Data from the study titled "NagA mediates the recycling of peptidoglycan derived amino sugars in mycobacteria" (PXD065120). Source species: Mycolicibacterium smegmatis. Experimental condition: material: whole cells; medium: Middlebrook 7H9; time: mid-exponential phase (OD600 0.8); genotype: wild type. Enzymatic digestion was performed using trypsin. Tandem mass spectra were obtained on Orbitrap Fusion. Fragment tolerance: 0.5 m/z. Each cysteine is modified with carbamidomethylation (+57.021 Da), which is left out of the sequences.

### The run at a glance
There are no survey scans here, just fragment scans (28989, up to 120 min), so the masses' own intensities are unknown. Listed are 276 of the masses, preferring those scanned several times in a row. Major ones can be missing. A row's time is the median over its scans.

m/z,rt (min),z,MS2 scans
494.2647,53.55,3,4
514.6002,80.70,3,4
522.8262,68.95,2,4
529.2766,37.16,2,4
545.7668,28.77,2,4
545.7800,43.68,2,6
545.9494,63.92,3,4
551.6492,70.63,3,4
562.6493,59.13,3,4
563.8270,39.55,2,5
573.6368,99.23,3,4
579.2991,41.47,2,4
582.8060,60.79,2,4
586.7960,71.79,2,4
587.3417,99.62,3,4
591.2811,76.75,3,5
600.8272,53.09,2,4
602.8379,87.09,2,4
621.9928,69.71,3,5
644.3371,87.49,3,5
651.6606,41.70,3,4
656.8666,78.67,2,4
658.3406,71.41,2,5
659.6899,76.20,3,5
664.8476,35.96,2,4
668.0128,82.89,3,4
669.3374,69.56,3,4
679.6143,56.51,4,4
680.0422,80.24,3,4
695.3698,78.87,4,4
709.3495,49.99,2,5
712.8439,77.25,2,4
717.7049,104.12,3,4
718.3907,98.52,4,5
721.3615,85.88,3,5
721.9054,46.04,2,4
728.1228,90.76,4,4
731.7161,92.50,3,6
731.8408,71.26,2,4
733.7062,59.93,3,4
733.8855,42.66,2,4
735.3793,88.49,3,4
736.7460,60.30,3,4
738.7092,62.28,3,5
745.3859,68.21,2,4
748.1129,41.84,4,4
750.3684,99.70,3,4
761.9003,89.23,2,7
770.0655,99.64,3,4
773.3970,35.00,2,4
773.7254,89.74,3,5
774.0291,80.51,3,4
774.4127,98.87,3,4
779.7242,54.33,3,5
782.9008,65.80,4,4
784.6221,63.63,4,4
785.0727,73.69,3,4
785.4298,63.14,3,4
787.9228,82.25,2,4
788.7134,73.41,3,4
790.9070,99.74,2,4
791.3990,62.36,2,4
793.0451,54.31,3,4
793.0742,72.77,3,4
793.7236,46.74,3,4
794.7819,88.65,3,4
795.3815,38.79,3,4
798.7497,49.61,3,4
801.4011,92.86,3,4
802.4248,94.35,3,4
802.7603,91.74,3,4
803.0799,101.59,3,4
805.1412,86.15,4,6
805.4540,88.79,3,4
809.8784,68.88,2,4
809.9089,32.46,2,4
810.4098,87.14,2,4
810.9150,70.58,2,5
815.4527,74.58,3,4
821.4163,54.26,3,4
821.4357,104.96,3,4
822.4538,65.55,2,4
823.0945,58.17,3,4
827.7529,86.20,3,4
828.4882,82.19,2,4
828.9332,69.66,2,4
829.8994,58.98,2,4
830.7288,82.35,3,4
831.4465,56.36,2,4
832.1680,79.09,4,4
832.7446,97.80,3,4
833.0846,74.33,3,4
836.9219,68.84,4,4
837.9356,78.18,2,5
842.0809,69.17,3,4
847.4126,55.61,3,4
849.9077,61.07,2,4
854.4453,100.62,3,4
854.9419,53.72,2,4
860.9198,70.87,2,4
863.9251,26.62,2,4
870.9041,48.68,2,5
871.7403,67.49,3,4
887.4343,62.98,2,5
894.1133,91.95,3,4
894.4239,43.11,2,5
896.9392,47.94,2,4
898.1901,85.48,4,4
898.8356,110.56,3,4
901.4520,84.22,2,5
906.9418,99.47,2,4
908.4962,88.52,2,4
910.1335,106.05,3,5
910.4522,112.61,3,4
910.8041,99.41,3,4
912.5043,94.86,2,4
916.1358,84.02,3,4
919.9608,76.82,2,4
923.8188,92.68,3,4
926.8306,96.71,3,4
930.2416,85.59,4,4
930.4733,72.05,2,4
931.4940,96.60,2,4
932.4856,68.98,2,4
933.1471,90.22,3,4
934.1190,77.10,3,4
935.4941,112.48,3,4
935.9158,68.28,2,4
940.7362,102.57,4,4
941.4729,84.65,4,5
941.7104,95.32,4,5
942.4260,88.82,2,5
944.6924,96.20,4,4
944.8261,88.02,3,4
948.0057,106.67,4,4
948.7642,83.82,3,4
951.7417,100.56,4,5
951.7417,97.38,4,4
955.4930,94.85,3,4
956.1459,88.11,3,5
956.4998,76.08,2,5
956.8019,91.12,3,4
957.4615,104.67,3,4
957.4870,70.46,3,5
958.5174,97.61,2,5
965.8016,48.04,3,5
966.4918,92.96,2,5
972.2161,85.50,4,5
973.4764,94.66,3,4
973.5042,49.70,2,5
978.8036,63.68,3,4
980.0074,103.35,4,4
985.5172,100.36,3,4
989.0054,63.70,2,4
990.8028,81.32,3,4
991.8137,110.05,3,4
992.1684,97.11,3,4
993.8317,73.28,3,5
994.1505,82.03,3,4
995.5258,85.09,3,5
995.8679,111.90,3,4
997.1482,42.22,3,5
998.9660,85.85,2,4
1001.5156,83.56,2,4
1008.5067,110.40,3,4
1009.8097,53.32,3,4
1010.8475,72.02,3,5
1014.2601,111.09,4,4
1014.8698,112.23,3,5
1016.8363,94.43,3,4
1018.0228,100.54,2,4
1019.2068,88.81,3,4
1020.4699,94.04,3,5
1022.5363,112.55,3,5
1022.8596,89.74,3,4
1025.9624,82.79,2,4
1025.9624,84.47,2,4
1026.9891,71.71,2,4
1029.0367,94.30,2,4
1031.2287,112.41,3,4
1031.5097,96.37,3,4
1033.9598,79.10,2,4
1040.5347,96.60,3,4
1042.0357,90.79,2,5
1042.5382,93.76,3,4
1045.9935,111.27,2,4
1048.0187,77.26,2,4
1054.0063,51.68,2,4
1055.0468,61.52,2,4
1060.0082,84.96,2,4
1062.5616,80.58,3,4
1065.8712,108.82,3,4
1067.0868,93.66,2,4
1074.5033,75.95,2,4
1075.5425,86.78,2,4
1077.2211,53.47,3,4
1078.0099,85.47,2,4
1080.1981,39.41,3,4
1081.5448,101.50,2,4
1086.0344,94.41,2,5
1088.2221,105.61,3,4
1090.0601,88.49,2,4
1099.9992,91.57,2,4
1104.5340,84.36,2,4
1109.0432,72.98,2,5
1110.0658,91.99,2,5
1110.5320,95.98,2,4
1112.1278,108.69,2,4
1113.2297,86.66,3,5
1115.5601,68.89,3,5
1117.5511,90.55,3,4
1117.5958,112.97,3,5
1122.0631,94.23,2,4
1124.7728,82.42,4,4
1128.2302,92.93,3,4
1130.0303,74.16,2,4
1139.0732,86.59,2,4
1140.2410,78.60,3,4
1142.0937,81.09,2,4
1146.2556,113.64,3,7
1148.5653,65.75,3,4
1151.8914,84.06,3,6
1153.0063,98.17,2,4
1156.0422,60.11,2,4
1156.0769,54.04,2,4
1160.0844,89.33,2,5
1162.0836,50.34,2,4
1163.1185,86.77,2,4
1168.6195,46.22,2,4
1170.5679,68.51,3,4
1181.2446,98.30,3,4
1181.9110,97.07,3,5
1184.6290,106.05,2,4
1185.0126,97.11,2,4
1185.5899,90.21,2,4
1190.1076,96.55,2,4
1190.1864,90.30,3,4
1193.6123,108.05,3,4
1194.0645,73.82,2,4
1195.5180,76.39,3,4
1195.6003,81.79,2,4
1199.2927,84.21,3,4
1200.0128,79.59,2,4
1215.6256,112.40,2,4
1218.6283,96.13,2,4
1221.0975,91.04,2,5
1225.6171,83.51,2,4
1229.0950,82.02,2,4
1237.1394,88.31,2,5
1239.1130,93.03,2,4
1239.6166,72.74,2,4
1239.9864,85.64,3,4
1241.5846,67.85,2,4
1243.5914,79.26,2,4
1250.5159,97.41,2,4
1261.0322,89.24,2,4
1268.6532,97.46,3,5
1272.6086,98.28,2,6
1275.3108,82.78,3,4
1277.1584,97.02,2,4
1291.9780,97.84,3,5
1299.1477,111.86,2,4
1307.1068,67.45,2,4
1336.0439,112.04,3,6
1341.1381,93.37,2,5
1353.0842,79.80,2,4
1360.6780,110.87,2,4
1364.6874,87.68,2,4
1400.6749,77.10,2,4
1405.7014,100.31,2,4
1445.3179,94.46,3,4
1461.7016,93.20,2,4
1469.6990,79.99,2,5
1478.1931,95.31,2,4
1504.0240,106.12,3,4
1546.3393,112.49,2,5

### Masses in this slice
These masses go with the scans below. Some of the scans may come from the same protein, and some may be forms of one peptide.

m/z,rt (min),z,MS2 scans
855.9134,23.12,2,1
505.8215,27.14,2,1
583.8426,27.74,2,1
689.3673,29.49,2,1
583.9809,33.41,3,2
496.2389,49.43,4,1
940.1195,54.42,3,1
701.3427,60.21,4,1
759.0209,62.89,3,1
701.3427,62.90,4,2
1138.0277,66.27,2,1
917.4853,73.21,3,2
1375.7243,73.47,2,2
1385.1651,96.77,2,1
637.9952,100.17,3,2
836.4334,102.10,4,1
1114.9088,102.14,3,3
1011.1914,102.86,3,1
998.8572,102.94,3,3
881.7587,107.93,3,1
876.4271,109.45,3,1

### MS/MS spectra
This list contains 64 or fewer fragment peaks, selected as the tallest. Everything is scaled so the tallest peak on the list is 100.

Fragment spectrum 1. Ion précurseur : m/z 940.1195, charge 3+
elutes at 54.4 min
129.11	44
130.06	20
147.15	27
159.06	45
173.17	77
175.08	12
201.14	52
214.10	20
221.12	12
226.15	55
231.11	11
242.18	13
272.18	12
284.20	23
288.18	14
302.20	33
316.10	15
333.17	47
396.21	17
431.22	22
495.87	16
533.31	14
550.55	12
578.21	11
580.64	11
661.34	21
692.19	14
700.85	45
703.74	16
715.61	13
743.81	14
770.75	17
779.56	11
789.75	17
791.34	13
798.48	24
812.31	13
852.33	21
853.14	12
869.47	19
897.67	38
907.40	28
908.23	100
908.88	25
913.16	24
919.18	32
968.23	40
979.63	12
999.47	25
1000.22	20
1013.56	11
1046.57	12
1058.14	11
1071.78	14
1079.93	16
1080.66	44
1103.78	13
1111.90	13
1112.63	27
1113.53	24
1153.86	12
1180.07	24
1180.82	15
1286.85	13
Leading candidate: TVTFM[Oxidation]PKPLFGDNGSGM[Oxidation]HAHQSLWK
Est. probability: 0.99
Protein: Glutamine synthetase (glnA, A0R079)
Ion assignments:
129.11 y1-H2O
147.15 y1
159.06 Imm-W
173.17 a2
201.14 b2
284.20 b3-H2O
302.20 b3
333.17 y2
431.22 b4-H2O
533.31 y4
578.21 b5-H2O
661.34 y5
798.48 y6
869.47 y7
907.40 b17++
999.47 y18++
1013.56 b9-H2O

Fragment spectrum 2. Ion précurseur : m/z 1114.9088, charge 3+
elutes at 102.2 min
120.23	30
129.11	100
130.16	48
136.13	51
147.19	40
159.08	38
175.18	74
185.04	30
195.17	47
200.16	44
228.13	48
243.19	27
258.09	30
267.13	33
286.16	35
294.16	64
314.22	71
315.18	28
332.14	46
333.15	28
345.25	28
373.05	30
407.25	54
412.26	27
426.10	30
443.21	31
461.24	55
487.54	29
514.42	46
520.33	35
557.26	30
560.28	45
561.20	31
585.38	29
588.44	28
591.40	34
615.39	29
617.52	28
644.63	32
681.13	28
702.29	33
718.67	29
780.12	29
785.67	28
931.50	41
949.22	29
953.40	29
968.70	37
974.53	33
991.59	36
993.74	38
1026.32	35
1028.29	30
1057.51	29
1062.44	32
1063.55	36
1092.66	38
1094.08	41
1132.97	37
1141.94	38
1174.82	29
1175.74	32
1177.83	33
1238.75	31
Leading candidate: GHHEVGTAGQAEINYKFNTLLAAADDVLLFK
Est. probability: 0.99
Protein: Glutamine synthetase (glnA, A0R079)
Ion assignments:
120.23 Imm-F
129.11 y1-H2O
136.13 Imm-Y
147.19 y1
195.17 b2
294.16 y2
332.14 b3
407.25 y3
443.21 b4-H2O
461.24 b4
520.33 y4
560.28 b5
974.53 b10
991.59 y9
1028.29 b19++
1175.74 y11

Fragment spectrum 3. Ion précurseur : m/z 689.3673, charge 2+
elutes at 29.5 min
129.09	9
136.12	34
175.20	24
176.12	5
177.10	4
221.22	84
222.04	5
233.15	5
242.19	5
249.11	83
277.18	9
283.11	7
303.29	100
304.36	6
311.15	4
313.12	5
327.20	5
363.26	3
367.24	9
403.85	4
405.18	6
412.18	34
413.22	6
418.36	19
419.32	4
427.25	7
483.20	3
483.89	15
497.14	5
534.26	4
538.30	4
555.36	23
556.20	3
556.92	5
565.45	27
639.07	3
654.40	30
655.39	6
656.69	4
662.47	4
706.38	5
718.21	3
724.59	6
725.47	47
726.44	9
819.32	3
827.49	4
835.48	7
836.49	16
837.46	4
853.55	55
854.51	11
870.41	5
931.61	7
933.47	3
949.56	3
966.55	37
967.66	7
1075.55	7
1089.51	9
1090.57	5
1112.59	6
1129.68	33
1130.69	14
Leading candidate: TFYLQAVHDKR
Est. probability: 0.99
Protein: DUF3090 domain-containing protein (MSMEI_4094, I7G4K0)
Ion assignments:
136.12 Imm-Y
175.20 y1
221.22 a2
249.11 b2
303.29 y2
363.26 y6++
412.18 b3
413.22 b3 13C
418.36 y3
419.32 y3 13C
427.25 y7++
483.89 y8++
555.36 y4
556.20 y4 13C
565.45 y9++
639.07 y10++
654.40 y5
655.39 y5 13C
706.38 b6-H2O
725.47 y6
726.44 y6 13C
835.48 y7-H2O
836.49 y7-NH3
837.46 y7-NH3 13C
853.55 y7
854.51 y7 13C
949.56 y8-NH3
966.55 y8
967.66 y8 13C
1075.55 b9
1112.59 y9-NH3
1129.68 y9
1130.69 y9 13C

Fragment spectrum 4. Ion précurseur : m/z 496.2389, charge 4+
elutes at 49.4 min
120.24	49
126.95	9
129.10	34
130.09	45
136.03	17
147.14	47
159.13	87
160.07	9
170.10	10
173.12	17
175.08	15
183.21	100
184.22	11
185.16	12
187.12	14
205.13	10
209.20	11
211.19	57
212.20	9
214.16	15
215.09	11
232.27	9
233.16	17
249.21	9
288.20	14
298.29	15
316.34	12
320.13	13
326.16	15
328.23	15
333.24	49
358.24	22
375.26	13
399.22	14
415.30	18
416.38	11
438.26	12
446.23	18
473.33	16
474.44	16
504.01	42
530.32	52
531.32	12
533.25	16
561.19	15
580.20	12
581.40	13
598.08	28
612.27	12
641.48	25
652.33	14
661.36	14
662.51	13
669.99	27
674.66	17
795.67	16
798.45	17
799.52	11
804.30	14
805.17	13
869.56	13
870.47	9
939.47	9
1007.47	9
Against scan 1, the neutral mass is about 836.41 Da lighter. The peaks in common include that scan's y1, y2, y4, y5, y6 and y7.
Leading candidate: PLFGDNGSGMHAHQSLWK
Est. probability: 0.99
Protein: Glutamine synthetase (glnA, A0R079)
Ion assignments:
120.24 Imm-F
129.10 y1-H2O
130.09 y1-NH3
147.14 y1
159.13 Imm-W
183.21 a2
211.19 b2
333.24 y2
358.24 b3
415.30 b4
446.23 y3
504.01 y8++
530.32 b5
531.32 b5 13C
533.25 y4
598.08 y10++
641.48 y11++
652.33 b13-H2O++
661.36 y5
669.99 y12++
798.45 y6
799.52 y6 13C
869.56 y7
870.47 y7 13C

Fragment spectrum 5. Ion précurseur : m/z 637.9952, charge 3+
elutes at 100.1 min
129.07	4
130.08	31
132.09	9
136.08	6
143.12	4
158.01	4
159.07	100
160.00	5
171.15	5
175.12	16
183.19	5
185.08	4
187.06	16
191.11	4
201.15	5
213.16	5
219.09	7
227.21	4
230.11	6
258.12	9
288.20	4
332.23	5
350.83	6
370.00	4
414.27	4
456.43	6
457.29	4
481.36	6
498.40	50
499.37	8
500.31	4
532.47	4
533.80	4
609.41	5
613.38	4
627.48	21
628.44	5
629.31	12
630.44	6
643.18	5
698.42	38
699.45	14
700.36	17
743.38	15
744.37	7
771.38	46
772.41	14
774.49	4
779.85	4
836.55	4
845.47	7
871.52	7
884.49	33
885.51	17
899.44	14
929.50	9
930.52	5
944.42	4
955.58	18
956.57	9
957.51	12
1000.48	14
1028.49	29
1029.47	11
Leading candidate: RDEVEAAWAWAEPILR
Est. probability: 0.99
Protein: Glucose-6-phosphate 1-dehydrogenase (zwf, A0QP90)
Ion assignments:
129.07 a1
159.07 Imm-W
175.12 y1
288.20 y2
350.83 b6++
481.36 y4-NH3
498.40 y4
499.37 y4 13C
609.41 y5-H2O
627.48 y5
628.44 y5 13C
629.31 b5
630.44 b5 13C
698.42 y6
699.45 y6 13C
700.36 b6
743.38 a7
771.38 b7
772.41 b7 13C
884.49 y7
885.51 y7 13C
929.50 a8
955.58 y8
956.57 y8 13C
957.51 b8
1028.49 b9
1029.47 b9 13C

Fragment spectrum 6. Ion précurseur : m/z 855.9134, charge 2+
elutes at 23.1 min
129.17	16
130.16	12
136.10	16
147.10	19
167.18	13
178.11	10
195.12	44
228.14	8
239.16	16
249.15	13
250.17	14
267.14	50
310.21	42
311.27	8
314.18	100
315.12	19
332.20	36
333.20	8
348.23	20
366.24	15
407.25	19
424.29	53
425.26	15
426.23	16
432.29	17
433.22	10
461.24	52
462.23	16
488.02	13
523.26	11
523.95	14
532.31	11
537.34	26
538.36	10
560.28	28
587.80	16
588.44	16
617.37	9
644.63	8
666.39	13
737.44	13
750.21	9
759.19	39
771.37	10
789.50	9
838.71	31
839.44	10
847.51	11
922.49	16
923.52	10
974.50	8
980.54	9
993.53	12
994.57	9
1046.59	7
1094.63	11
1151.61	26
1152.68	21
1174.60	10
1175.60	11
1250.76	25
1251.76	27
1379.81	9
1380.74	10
Relative to scan 2, this peptide measures about 1631.89 Da lighter. Shared peaks include that scan's b2, b3, b4, b5, b10 and y1.
Leading candidate: GHHEVGTAGQAEINYK
Est. probability: 0.99
Protein: Glutamine synthetase (glnA, A0R079)
Ion assignments:
129.17 y1-H2O
136.10 Imm-Y
147.10 y1
167.18 a2
195.12 b2
310.21 y2
314.18 b3-H2O
332.20 b3
407.25 y3-NH3
424.29 y3
425.26 y3 13C
461.24 b4
462.23 b4 13C
523.26 b11++
532.31 a5
537.34 y4
538.36 y4 13C
560.28 b5
587.80 b12++
617.37 b6
666.39 y5
737.44 y6
759.19 y14++
771.37 b8-H2O
789.50 b8
922.49 y8
923.52 y8 13C
974.50 b10
993.53 y9
994.57 y9 13C
1094.63 y10
1151.61 y11
1152.68 y11 13C
1174.60 b12
1250.76 y12
1379.81 y13
1380.74 y13 13C

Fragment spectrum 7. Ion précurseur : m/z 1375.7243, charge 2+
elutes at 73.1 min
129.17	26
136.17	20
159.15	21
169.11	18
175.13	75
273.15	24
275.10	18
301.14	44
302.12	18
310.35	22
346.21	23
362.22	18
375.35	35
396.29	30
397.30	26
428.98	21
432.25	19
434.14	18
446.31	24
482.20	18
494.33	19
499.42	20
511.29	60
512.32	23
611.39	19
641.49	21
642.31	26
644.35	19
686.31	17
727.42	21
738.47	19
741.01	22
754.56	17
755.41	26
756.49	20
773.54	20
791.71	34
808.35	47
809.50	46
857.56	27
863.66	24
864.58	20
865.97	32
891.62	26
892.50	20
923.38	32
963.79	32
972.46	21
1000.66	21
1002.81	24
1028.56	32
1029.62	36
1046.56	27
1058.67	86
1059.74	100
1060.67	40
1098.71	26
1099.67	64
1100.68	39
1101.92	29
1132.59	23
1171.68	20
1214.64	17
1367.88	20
Leading candidate: HYIGGILHHAPSLLAFTNPTVNSYK
Est. probability: 0.99
Protein: Glutamine synthetase (glnA, A0R079)
Ion assignments:
129.17 y1-H2O
136.17 Imm-Y
273.15 a2
301.14 b2
396.29 b3-H2O
494.33 y4-NH3
511.29 y4
512.32 y4 13C
641.49 b6
754.56 b7
755.41 b14++
808.35 y7
891.62 b8
1000.66 a9
1028.56 b9
1099.67 b10
1100.68 b10 13C

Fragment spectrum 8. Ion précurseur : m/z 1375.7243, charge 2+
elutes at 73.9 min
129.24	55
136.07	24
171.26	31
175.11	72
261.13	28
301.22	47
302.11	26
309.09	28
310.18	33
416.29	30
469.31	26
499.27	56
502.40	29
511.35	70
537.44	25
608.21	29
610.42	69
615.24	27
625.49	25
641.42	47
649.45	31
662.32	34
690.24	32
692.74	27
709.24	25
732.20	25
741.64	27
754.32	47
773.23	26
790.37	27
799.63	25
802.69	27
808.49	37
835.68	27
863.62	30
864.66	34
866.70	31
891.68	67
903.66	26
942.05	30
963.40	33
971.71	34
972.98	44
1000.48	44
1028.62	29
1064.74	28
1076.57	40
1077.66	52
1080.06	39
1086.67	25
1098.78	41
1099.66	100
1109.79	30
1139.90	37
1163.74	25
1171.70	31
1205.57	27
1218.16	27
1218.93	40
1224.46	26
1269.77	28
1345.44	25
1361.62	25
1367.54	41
The same precursor as scan 7. Shared peaks include that scan's b2, b6, b8, b9, b10, y4 and y7.
Leading candidate: HYIGGILHHAPSLLAFTNPTVNSYK
Est. probability: 0.90
Protein: Glutamine synthetase (glnA, A0R079)
Ion assignments:
129.24 y1-H2O
136.07 Imm-Y
301.22 b2
310.18 y2
511.35 y4
610.42 y5
641.42 b6
808.49 y7
863.62 a8
864.66 b16++
891.68 b8
1028.62 b9
1099.66 b10

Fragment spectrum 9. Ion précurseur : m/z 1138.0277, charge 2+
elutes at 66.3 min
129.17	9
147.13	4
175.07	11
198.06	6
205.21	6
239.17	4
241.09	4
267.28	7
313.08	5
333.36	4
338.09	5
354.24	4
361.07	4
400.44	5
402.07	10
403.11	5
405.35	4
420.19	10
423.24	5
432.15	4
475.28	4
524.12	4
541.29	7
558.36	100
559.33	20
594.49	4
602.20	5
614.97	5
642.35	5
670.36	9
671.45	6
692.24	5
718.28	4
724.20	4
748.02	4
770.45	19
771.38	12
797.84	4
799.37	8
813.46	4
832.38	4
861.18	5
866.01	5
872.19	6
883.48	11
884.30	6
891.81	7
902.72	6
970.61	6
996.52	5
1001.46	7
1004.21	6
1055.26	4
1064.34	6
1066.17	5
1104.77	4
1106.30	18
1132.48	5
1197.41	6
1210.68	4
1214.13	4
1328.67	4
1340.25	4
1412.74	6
Leading candidate: GFQSIHESDMM[Oxidation]LLPDPNTAR
Est. probability: 0.90
Close rivals: GFQSIHESDM[Oxidation]MLLPDPNTAR 0.10
Positional isomers that this scan does not fully resolve.
Protein: Glutamine synthetase (glnA, A0R079)
Ion assignments for the first candidate:
175.07 y1
205.21 b2
402.07 b4-H2O
420.19 b4
541.29 y5-NH3
558.36 y5
559.33 y5 13C
642.35 a6
670.36 b6
770.45 y7
799.37 b7
883.48 y8
884.30 y8 13C
996.52 y9
1001.46 b9
1132.48 b10

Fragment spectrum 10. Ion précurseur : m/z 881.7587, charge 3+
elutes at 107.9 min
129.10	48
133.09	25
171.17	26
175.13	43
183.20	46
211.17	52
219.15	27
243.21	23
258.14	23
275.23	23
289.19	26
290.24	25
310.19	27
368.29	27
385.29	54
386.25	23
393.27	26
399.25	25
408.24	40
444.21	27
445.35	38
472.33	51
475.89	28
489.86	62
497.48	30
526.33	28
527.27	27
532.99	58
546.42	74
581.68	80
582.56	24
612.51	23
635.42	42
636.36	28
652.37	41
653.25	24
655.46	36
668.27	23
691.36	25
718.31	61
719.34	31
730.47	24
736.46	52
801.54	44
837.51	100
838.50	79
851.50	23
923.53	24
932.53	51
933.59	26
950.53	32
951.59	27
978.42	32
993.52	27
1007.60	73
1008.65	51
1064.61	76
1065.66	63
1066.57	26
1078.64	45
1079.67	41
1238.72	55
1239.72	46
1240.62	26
Leading candidate: CPDSSGNPYLAFAAM[Oxidation]LMAGIDGIKK
Est. probability: 0.85
Close rivals: CPDSSGNPYLAFAAMLM[Oxidation]AGIDGIKK 0.05
Positional isomers that this scan does not fully resolve.
Protein: Glutamine synthetase (glnA, A0R079)
Ion assignments for the first candidate:
129.10 y1-H2O
133.09 a1
258.14 b2
275.23 y2
445.35 y4
655.46 b12++
668.27 y13++
718.31 b7
719.34 b7 13C
730.47 y7
801.54 y8
932.53 y9
933.59 y9 13C
978.42 b9

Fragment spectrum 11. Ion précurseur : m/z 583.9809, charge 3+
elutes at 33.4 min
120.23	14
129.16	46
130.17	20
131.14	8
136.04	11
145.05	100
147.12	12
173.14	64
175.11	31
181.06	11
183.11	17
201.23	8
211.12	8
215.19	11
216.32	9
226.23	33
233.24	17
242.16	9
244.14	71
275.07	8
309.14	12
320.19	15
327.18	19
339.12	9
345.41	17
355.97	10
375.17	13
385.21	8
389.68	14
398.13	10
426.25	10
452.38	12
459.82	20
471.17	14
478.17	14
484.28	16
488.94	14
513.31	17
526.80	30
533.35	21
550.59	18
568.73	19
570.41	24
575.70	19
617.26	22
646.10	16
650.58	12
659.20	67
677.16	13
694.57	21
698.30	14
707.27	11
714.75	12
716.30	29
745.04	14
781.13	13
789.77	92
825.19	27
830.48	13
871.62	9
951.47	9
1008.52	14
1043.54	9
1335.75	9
Leading candidate: TAFIDRPLEHGPATPK
Est. probability: 0.99
Protein: Haloacid dehalogenase, type II (MSMEI_3369, I7G1X4)
Ion assignments:
120.23 Imm-F
129.16 y1-H2O
145.05 a2
147.12 y1
173.14 b2
226.23 y2-H2O
244.14 y2
320.19 b3
513.31 y5
550.59 y15+++
570.41 y6
650.58 y12-H2O++
659.20 y12++ or b12-H2O++
694.57 b13-H2O++
745.04 b14-H2O++
789.77 y14++
825.19 y15++
1043.54 b9

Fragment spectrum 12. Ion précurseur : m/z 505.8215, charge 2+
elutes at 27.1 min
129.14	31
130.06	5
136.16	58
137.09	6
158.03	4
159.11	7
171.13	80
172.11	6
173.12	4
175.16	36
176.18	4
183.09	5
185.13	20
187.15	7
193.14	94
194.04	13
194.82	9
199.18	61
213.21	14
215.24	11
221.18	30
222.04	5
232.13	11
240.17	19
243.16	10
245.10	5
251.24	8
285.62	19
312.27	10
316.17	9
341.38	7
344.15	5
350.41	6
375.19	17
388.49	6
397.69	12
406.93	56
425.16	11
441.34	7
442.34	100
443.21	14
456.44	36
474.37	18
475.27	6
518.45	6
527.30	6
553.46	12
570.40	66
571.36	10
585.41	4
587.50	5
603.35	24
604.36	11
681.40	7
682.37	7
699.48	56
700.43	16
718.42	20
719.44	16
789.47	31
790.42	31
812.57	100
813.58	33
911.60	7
Leading candidate: VVLEKPIGR
Est. probability: 0.99
Protein: Glucose-6-phosphate 1-dehydrogenase (zwf, A0QP90)
Ion assignments:
171.13 a2
175.16 y1
199.18 b2
215.24 y2-NH3
232.13 y2
312.27 b3
350.41 y6++
406.93 y7++
441.34 b4
442.34 y4
443.21 y4 13C
456.44 y8++
553.46 y5-NH3
570.40 y5
571.36 y5 13C
681.40 y6-H2O
699.48 y6
700.43 y6 13C
812.57 y7
813.58 y7 13C
911.60 y8

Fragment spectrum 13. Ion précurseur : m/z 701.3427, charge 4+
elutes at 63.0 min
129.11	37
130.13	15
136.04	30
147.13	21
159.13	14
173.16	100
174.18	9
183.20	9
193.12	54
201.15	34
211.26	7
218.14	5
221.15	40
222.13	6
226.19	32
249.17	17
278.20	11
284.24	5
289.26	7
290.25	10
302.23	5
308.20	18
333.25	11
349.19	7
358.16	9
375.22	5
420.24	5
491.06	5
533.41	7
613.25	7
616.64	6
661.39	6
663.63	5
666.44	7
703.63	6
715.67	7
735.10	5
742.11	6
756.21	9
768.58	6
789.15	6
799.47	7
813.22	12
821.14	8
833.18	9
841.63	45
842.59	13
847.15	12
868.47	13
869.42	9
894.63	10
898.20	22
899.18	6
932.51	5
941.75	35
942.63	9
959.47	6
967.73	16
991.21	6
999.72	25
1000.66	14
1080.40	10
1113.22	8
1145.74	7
Against scan 1, the neutral mass is about 15.99 Da lighter. Shared peaks include that scan's b2, b3, y1, y2, y4, y5 and y18++.
Leading candidate: TVTFMPKPLFGDNGSGM[Oxidation]HAHQSLWK
Est. probability: 0.90
Close rivals: TVTFM[Oxidation]PKPLFGDNGSGMHAHQSLWK 0.10
Positional isomers that this scan does not fully resolve.
Protein: Glutamine synthetase (glnA, A0R079)
Ion assignments for the first candidate:
129.11 y1-H2O
147.13 y1
159.13 Imm-W
173.16 a2
183.20 b2-H2O
201.15 b2
284.24 b3-H2O
302.23 b3
333.25 y2
533.41 y4
661.39 y5
735.10 y13++
821.14 y15++
868.47 y23+++
894.63 y16++
967.73 b18++
999.72 y18++
1145.74 b10-NH3

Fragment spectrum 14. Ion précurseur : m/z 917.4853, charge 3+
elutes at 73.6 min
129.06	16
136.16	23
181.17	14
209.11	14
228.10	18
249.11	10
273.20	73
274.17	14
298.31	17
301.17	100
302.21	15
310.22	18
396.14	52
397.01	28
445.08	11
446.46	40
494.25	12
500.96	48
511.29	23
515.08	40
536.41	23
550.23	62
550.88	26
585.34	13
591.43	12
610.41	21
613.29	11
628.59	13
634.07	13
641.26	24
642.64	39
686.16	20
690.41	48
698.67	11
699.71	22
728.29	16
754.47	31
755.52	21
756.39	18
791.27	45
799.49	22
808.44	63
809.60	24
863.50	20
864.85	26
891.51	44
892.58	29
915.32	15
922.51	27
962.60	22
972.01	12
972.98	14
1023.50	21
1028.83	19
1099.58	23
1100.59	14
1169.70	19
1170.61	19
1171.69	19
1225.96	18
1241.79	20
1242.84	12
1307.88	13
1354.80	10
The same neutral mass as scan 7, at another charge. Recurring here: that scan's b2, b6, b7, b8, b10, y4 and y7.
Leading candidate: HYIGGILHHAPSLLAFTNPTVNSYK
Est. probability: 0.99
Protein: Glutamine synthetase (glnA, A0R079)
Ion assignments:
129.06 y1-H2O
136.16 Imm-Y
273.20 a2
301.17 b2
310.22 y2
396.14 b3-H2O
446.46 b8++
494.25 y4-NH3
511.29 y4
515.08 b9++
550.23 b10++
610.41 y5
641.26 b6
642.64 b12++
754.47 b7
791.27 b15++
808.44 y7
809.60 y7 13C
863.50 a8
864.85 b16++
891.51 b8
892.58 b8 13C
915.32 b17++
922.51 y8
972.01 b18++
1023.50 y9
1099.58 b10
1100.59 b10 13C
1170.61 y10
1225.96 y23++
1354.80 y12

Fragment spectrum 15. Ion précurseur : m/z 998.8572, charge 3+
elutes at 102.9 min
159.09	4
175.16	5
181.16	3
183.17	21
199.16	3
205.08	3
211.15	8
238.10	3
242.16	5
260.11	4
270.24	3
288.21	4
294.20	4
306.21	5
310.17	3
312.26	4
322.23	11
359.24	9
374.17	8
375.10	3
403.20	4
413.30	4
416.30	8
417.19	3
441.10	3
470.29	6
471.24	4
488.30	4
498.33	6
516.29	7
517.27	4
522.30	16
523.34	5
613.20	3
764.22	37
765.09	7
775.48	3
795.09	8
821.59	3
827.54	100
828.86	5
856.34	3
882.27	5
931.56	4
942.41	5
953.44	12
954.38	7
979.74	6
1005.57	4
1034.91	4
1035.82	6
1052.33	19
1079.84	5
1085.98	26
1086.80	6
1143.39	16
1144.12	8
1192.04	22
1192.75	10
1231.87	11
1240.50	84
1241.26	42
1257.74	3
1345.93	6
Leading candidate: FGTPIPPDTGEIQDLRPLITPVDAEFR
Est. probability: 0.99
Protein: DUF3090 domain-containing protein (MSMEI_4094, I7G4K0)
Ion assignments:
175.16 y1
205.08 b2
288.21 b3-H2O
306.21 b3
322.23 y2
403.20 b4
498.33 b5-H2O
516.29 b5
522.30 y4
523.34 y4 13C
764.22 y13++
827.54 y22+++
1085.98 y19++
1143.39 y20++
1192.04 y21++
1240.50 y22++
1257.74 y11

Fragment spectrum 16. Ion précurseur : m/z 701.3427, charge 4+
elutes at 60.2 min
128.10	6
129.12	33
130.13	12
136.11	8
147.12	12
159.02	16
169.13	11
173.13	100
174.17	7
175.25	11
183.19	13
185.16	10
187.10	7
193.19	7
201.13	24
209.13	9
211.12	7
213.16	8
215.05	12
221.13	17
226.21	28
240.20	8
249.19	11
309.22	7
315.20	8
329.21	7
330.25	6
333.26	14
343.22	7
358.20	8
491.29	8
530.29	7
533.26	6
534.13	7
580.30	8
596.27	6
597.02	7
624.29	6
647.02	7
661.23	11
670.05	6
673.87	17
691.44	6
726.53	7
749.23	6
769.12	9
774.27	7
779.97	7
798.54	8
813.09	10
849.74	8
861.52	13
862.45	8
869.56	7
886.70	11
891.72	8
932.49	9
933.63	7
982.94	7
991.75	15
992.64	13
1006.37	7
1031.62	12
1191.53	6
The same precursor as scan 13, but 3 min earlier. A modification may sit on another residue here, which would move the fragments between the two sites. The peaks in common include that scan's b2, y1, y2, y4 and y5.
Leading candidate: TVTFM[Oxidation]PKPLFGDNGSGMHAHQSLWK
Est. probability: 0.99
Protein: Glutamine synthetase (glnA, A0R079)
Ion assignments:
129.12 y1-H2O
147.12 y1
159.02 Imm-W
173.13 a2
183.19 b2-H2O
201.13 b2
315.20 y2-H2O
333.26 y2
533.26 y4
596.27 b5
661.23 y5
670.05 y12++
798.54 y6
813.09 y15++
869.56 y7
886.70 y16++
991.75 y18++
1006.37 y8
1031.62 b9

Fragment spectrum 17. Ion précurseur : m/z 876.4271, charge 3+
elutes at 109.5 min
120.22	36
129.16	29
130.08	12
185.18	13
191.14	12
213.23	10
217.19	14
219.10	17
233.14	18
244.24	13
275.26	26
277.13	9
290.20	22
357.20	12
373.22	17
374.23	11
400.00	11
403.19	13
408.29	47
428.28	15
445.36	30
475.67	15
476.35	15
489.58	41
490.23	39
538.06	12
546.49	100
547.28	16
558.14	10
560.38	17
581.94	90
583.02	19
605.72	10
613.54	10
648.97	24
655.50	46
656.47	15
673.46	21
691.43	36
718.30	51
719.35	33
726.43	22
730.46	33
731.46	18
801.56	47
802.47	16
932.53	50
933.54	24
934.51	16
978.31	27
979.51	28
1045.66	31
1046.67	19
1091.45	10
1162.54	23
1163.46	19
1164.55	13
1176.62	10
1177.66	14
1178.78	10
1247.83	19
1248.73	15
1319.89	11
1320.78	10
Relative to scan 10, this peptide measures about 15.99 Da lighter. The peaks in common include that scan's b7, b12++, y2, y4, y7, y8 and y9.
Leading candidate: CPDSSGNPYLAFAAMLMAGIDGIKK
Est. probability: 0.98
Protein: Glutamine synthetase (glnA, A0R079)
Ion assignments:
120.22 Imm-F
129.16 y1-H2O
275.26 y2
373.22 b3
408.29 b8++
445.36 y4
489.58 y14+++
546.49 b10++
560.38 y5
581.94 b11++
655.50 b12++
673.46 y6
718.30 b7
726.43 b14++
730.46 y7
731.46 y7 13C
801.56 y8
802.47 y8 13C
932.53 y9
933.54 y9 13C
978.31 b9 or b19++
1045.66 y10
1046.67 y10 13C
1091.45 b10
1162.54 b11
1163.46 b11 13C
1176.62 y11
1247.83 y12
1248.73 y12 13C

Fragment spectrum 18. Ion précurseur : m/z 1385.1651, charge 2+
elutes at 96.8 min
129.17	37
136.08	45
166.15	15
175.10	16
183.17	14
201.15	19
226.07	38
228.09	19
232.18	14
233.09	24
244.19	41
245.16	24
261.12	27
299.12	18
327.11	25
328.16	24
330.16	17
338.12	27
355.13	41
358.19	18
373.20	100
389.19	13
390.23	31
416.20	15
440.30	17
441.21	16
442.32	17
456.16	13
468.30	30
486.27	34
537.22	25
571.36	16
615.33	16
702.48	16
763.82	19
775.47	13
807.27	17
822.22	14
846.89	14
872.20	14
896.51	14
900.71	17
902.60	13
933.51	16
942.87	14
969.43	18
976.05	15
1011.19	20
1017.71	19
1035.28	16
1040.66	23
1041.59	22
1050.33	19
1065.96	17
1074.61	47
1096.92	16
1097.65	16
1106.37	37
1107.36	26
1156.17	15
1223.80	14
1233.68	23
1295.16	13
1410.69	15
Leading candidate: ENEIM[Oxidation]PIQIRPHPYEFSLYYDV
Est. probability: 0.90
Protein: Glutamine synthetase (glnA, A0R079)
Ion assignments:
136.08 Imm-Y
226.07 b2-H2O
233.09 y2
244.19 b2
355.13 b3-H2O
373.20 b3
468.30 b4-H2O
486.27 b4
615.33 b5-H2O
702.48 a6
1035.28 y8
1106.37 b18++
1223.80 b10-NH3

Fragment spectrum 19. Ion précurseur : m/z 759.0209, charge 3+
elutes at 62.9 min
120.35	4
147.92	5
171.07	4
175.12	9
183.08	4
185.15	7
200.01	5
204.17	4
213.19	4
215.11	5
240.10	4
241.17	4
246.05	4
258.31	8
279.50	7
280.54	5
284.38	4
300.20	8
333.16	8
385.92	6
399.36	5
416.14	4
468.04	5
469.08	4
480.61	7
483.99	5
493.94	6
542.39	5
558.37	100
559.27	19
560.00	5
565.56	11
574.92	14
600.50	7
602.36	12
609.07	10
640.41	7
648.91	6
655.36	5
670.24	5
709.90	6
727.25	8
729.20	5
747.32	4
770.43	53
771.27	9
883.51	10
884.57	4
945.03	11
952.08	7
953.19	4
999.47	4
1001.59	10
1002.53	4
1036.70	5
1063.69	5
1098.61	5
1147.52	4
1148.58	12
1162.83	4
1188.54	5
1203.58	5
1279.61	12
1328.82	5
The same neutral mass as scan 9, at another charge, but 3 min earlier. A modification may sit on another residue here, which would move the fragments between the two sites. Shared peaks include that scan's b6, b9, y1, y5, y7 and y8.
Leading candidate: GFQSIHESDM[Oxidation]MLLPDPNTAR
Est. probability: 0.98
Protein: Glutamine synthetase (glnA, A0R079)
Ion assignments:
175.12 y1
333.16 b3
385.92 y7++
558.37 y5
559.27 y5 13C
574.92 b10++
640.41 b11++
655.36 y6-H2O
670.24 b6
770.43 y7
771.27 y7 13C
883.51 y8
884.57 y8 13C
1001.59 b9
1002.53 b9 13C
1148.58 b10
1279.61 b11

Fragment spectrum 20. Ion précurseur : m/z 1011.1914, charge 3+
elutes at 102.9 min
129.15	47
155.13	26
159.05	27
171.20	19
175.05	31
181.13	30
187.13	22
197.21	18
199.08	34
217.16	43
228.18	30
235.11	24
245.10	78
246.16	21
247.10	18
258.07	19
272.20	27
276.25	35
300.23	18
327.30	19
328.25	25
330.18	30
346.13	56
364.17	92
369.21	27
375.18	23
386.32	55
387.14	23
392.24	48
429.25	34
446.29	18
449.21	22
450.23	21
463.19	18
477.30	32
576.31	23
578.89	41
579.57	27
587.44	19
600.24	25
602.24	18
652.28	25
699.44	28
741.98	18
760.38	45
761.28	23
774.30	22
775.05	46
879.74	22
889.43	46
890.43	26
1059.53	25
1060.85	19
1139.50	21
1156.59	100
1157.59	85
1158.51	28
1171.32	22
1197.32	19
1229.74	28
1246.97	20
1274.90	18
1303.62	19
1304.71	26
Leading candidate: FSEIVVQFKPVPLPM[Oxidation]FPGIEGTSEPNR
Est. probability: 0.99
Protein: Glucose-6-phosphate 1-dehydrogenase (zwf, A0QP90)
Ion assignments:
175.05 y1
217.16 b2-H2O
235.11 b2
272.20 y2-NH3
346.13 b3-H2O
364.17 b3
369.21 y3-NH3
386.32 y3
477.30 b4
576.31 b5
578.89 y11++
602.24 y5
760.38 y7
761.28 y7 13C
774.30 y14++
879.74 y16++
889.43 y8
890.43 y8 13C
1059.53 y10
1156.59 y11
1157.59 y11 13C
1303.62 y12

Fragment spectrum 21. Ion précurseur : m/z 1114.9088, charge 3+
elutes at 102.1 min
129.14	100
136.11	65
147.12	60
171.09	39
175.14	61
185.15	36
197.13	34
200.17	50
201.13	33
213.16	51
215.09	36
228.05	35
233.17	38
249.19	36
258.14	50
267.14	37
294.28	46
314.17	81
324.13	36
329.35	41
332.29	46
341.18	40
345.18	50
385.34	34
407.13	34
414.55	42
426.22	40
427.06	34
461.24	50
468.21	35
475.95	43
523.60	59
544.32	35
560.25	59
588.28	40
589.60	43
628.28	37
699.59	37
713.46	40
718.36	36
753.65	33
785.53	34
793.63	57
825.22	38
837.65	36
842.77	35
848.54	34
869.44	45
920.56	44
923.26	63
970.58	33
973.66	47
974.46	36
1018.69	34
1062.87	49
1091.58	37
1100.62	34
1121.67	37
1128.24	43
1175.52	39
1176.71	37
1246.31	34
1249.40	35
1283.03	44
Same precursor as scan 2 and at about the same time. The peaks in common include that scan's b3, b4, b5, y1 and y2.
Leading candidate: GHHEVGTAGQAEINYKFNTLLAAADDVLLFK
Est. probability: 0.90
Protein: Glutamine synthetase (glnA, A0R079)
Ion assignments:
129.14 y1-H2O
136.11 Imm-Y
147.12 y1
294.28 y2
332.29 b3
461.24 b4
560.25 b5
718.36 b7
920.56 y8
1249.40 y22++

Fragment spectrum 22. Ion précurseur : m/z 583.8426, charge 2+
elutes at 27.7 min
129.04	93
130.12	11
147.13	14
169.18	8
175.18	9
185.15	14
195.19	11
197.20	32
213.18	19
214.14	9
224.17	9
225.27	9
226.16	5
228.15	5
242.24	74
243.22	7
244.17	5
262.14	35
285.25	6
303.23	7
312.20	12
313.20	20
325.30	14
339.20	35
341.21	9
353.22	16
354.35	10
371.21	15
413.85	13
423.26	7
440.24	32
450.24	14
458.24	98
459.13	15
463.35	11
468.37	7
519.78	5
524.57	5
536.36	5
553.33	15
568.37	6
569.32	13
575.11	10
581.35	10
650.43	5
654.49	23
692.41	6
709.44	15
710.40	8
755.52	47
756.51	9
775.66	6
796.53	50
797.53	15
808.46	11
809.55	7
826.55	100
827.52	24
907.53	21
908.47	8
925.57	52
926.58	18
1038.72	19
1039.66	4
Leading candidate: KIEPLQPVDK
Est. probability: 0.99
Protein: Glutamine synthetase (glnA, A0R079)
Ion assignments:
147.13 y1
224.17 b2-H2O
242.24 b2
262.14 y2
353.22 b3-H2O
371.21 b3
440.24 y4-H2O or a4
450.24 b4-H2O
458.24 y4
459.13 y4 13C
463.35 y8++
468.37 b4
519.78 y9++
568.37 y5-H2O
569.32 y5-NH3
575.11 precursor-H2O++
581.35 b5
692.41 b6-NH3
709.44 b6
710.40 b6 13C
796.53 y7
797.53 y7 13C
907.53 y8-H2O
925.57 y8
926.58 y8 13C
1038.72 y9
1039.66 y9 13C

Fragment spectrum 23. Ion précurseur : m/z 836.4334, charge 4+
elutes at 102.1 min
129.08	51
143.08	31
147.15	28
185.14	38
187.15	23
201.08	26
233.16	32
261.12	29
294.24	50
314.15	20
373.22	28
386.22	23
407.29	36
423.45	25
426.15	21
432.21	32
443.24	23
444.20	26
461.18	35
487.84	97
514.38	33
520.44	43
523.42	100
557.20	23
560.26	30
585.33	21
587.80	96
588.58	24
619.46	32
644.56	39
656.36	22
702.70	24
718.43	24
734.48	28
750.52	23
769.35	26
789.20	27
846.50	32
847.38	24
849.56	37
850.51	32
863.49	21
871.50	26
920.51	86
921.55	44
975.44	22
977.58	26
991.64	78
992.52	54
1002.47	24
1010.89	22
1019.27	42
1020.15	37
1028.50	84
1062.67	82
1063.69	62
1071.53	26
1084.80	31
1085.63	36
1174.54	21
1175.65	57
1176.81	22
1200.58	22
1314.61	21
The same neutral mass as scan 2, at another charge and at about the same time. Recurring here: scan 2's b4, b5, y1, y2, y3, y4, y9 and y11.
Leading candidate: GHHEVGTAGQAEINYKFNTLLAAADDVLLFK
Est. probability: 0.99
Protein: Glutamine synthetase (glnA, A0R079)
Ion assignments:
129.08 y1-H2O
147.15 y1
294.24 y2
314.15 b3-H2O
407.29 y3
443.24 b4-H2O
461.18 b4
487.84 b10++
520.44 y4
523.42 b11++
560.26 b5
587.80 b12++
619.46 y5
644.56 b13++
718.43 b7
734.48 y6
846.50 b9
849.56 y7
920.51 y8 or b17++
977.58 b18++
991.64 y9
992.52 y9 13C
1062.67 y10
1063.69 y10 13C
1084.80 b20++
1174.54 b12
1175.65 y11

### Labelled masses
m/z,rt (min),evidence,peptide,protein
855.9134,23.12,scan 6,GHHEVGTAGQAEINYK,glnA
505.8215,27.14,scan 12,VVLEKPIGR,zwf
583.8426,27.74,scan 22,KIEPLQPVDK,glnA
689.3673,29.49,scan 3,TFYLQAVHDKR,DUF3090 domain-containing protein (I7G4K0)
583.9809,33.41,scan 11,TAFIDRPLEHGPATPK,"Haloacid dehalogenase, type II (I7G1X4)"
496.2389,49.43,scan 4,PLFGDNGSGMHAHQSLWK,glnA
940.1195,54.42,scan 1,TVTFM[Oxidation]PKPLFGDNGSGM[Oxidation]HAHQSLWK,glnA
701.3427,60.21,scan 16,TVTFM[Oxidation]PKPLFGDNGSGMHAHQSLWK,glnA
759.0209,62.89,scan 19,GFQSIHESDM[Oxidation]MLLPDPNTAR,glnA
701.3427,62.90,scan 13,TVTFMPKPLFGDNGSGM[Oxidation]HAHQSLWK (site uncertain),glnA
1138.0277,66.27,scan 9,GFQSIHESDMM[Oxidation]LLPDPNTAR (site uncertain),glnA
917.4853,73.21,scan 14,HYIGGILHHAPSLLAFTNPTVNSYK,glnA
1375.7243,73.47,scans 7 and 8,HYIGGILHHAPSLLAFTNPTVNSYK,glnA
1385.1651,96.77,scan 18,ENEIM[Oxidation]PIQIRPHPYEFSLYYDV,glnA
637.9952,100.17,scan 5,RDEVEAAWAWAEPILR,zwf
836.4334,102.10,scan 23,GHHEVGTAGQAEINYKFNTLLAAADDVLLFK,glnA
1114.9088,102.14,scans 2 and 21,GHHEVGTAGQAEINYKFNTLLAAADDVLLFK,glnA
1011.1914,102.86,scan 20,FSEIVVQFKPVPLPM[Oxidation]FPGIEGTSEPNR,zwf
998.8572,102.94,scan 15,FGTPIPPDTGEIQDLRPLITPVDAEFR,DUF3090 domain-containing protein (I7G4K0)
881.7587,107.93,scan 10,CPDSSGNPYLAFAAM[Oxidation]LMAGIDGIKK (site uncertain),glnA
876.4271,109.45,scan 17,CPDSSGNPYLAFAAMLMAGIDGIKK,glnA

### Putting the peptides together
- Scans 1, 2, 4, 6, 7, 8, 9, 10, 13, 14, 16, 17, 18, 19, 21, 22 and 23: 9 peptides of Glutamine synthetase (glnA, A0R079). These scans cover residues 60-79, 216-246, 259-283, 304-328, 369-403 and 457-478 of its 478 residues.
- Scans 3 and 15: 2 peptides of DUF3090 domain-containing protein (MSMEI_4094, I7G4K0). These scans cover residues 26-36 and 65-91 of its 195 residues.
- Scans 5, 12 and 20: 3 peptides of Glucose-6-phosphate 1-dehydrogenase (zwf, A0QP90). These scans cover residues 150-158, 351-377 and 442-457 of its 495 residues.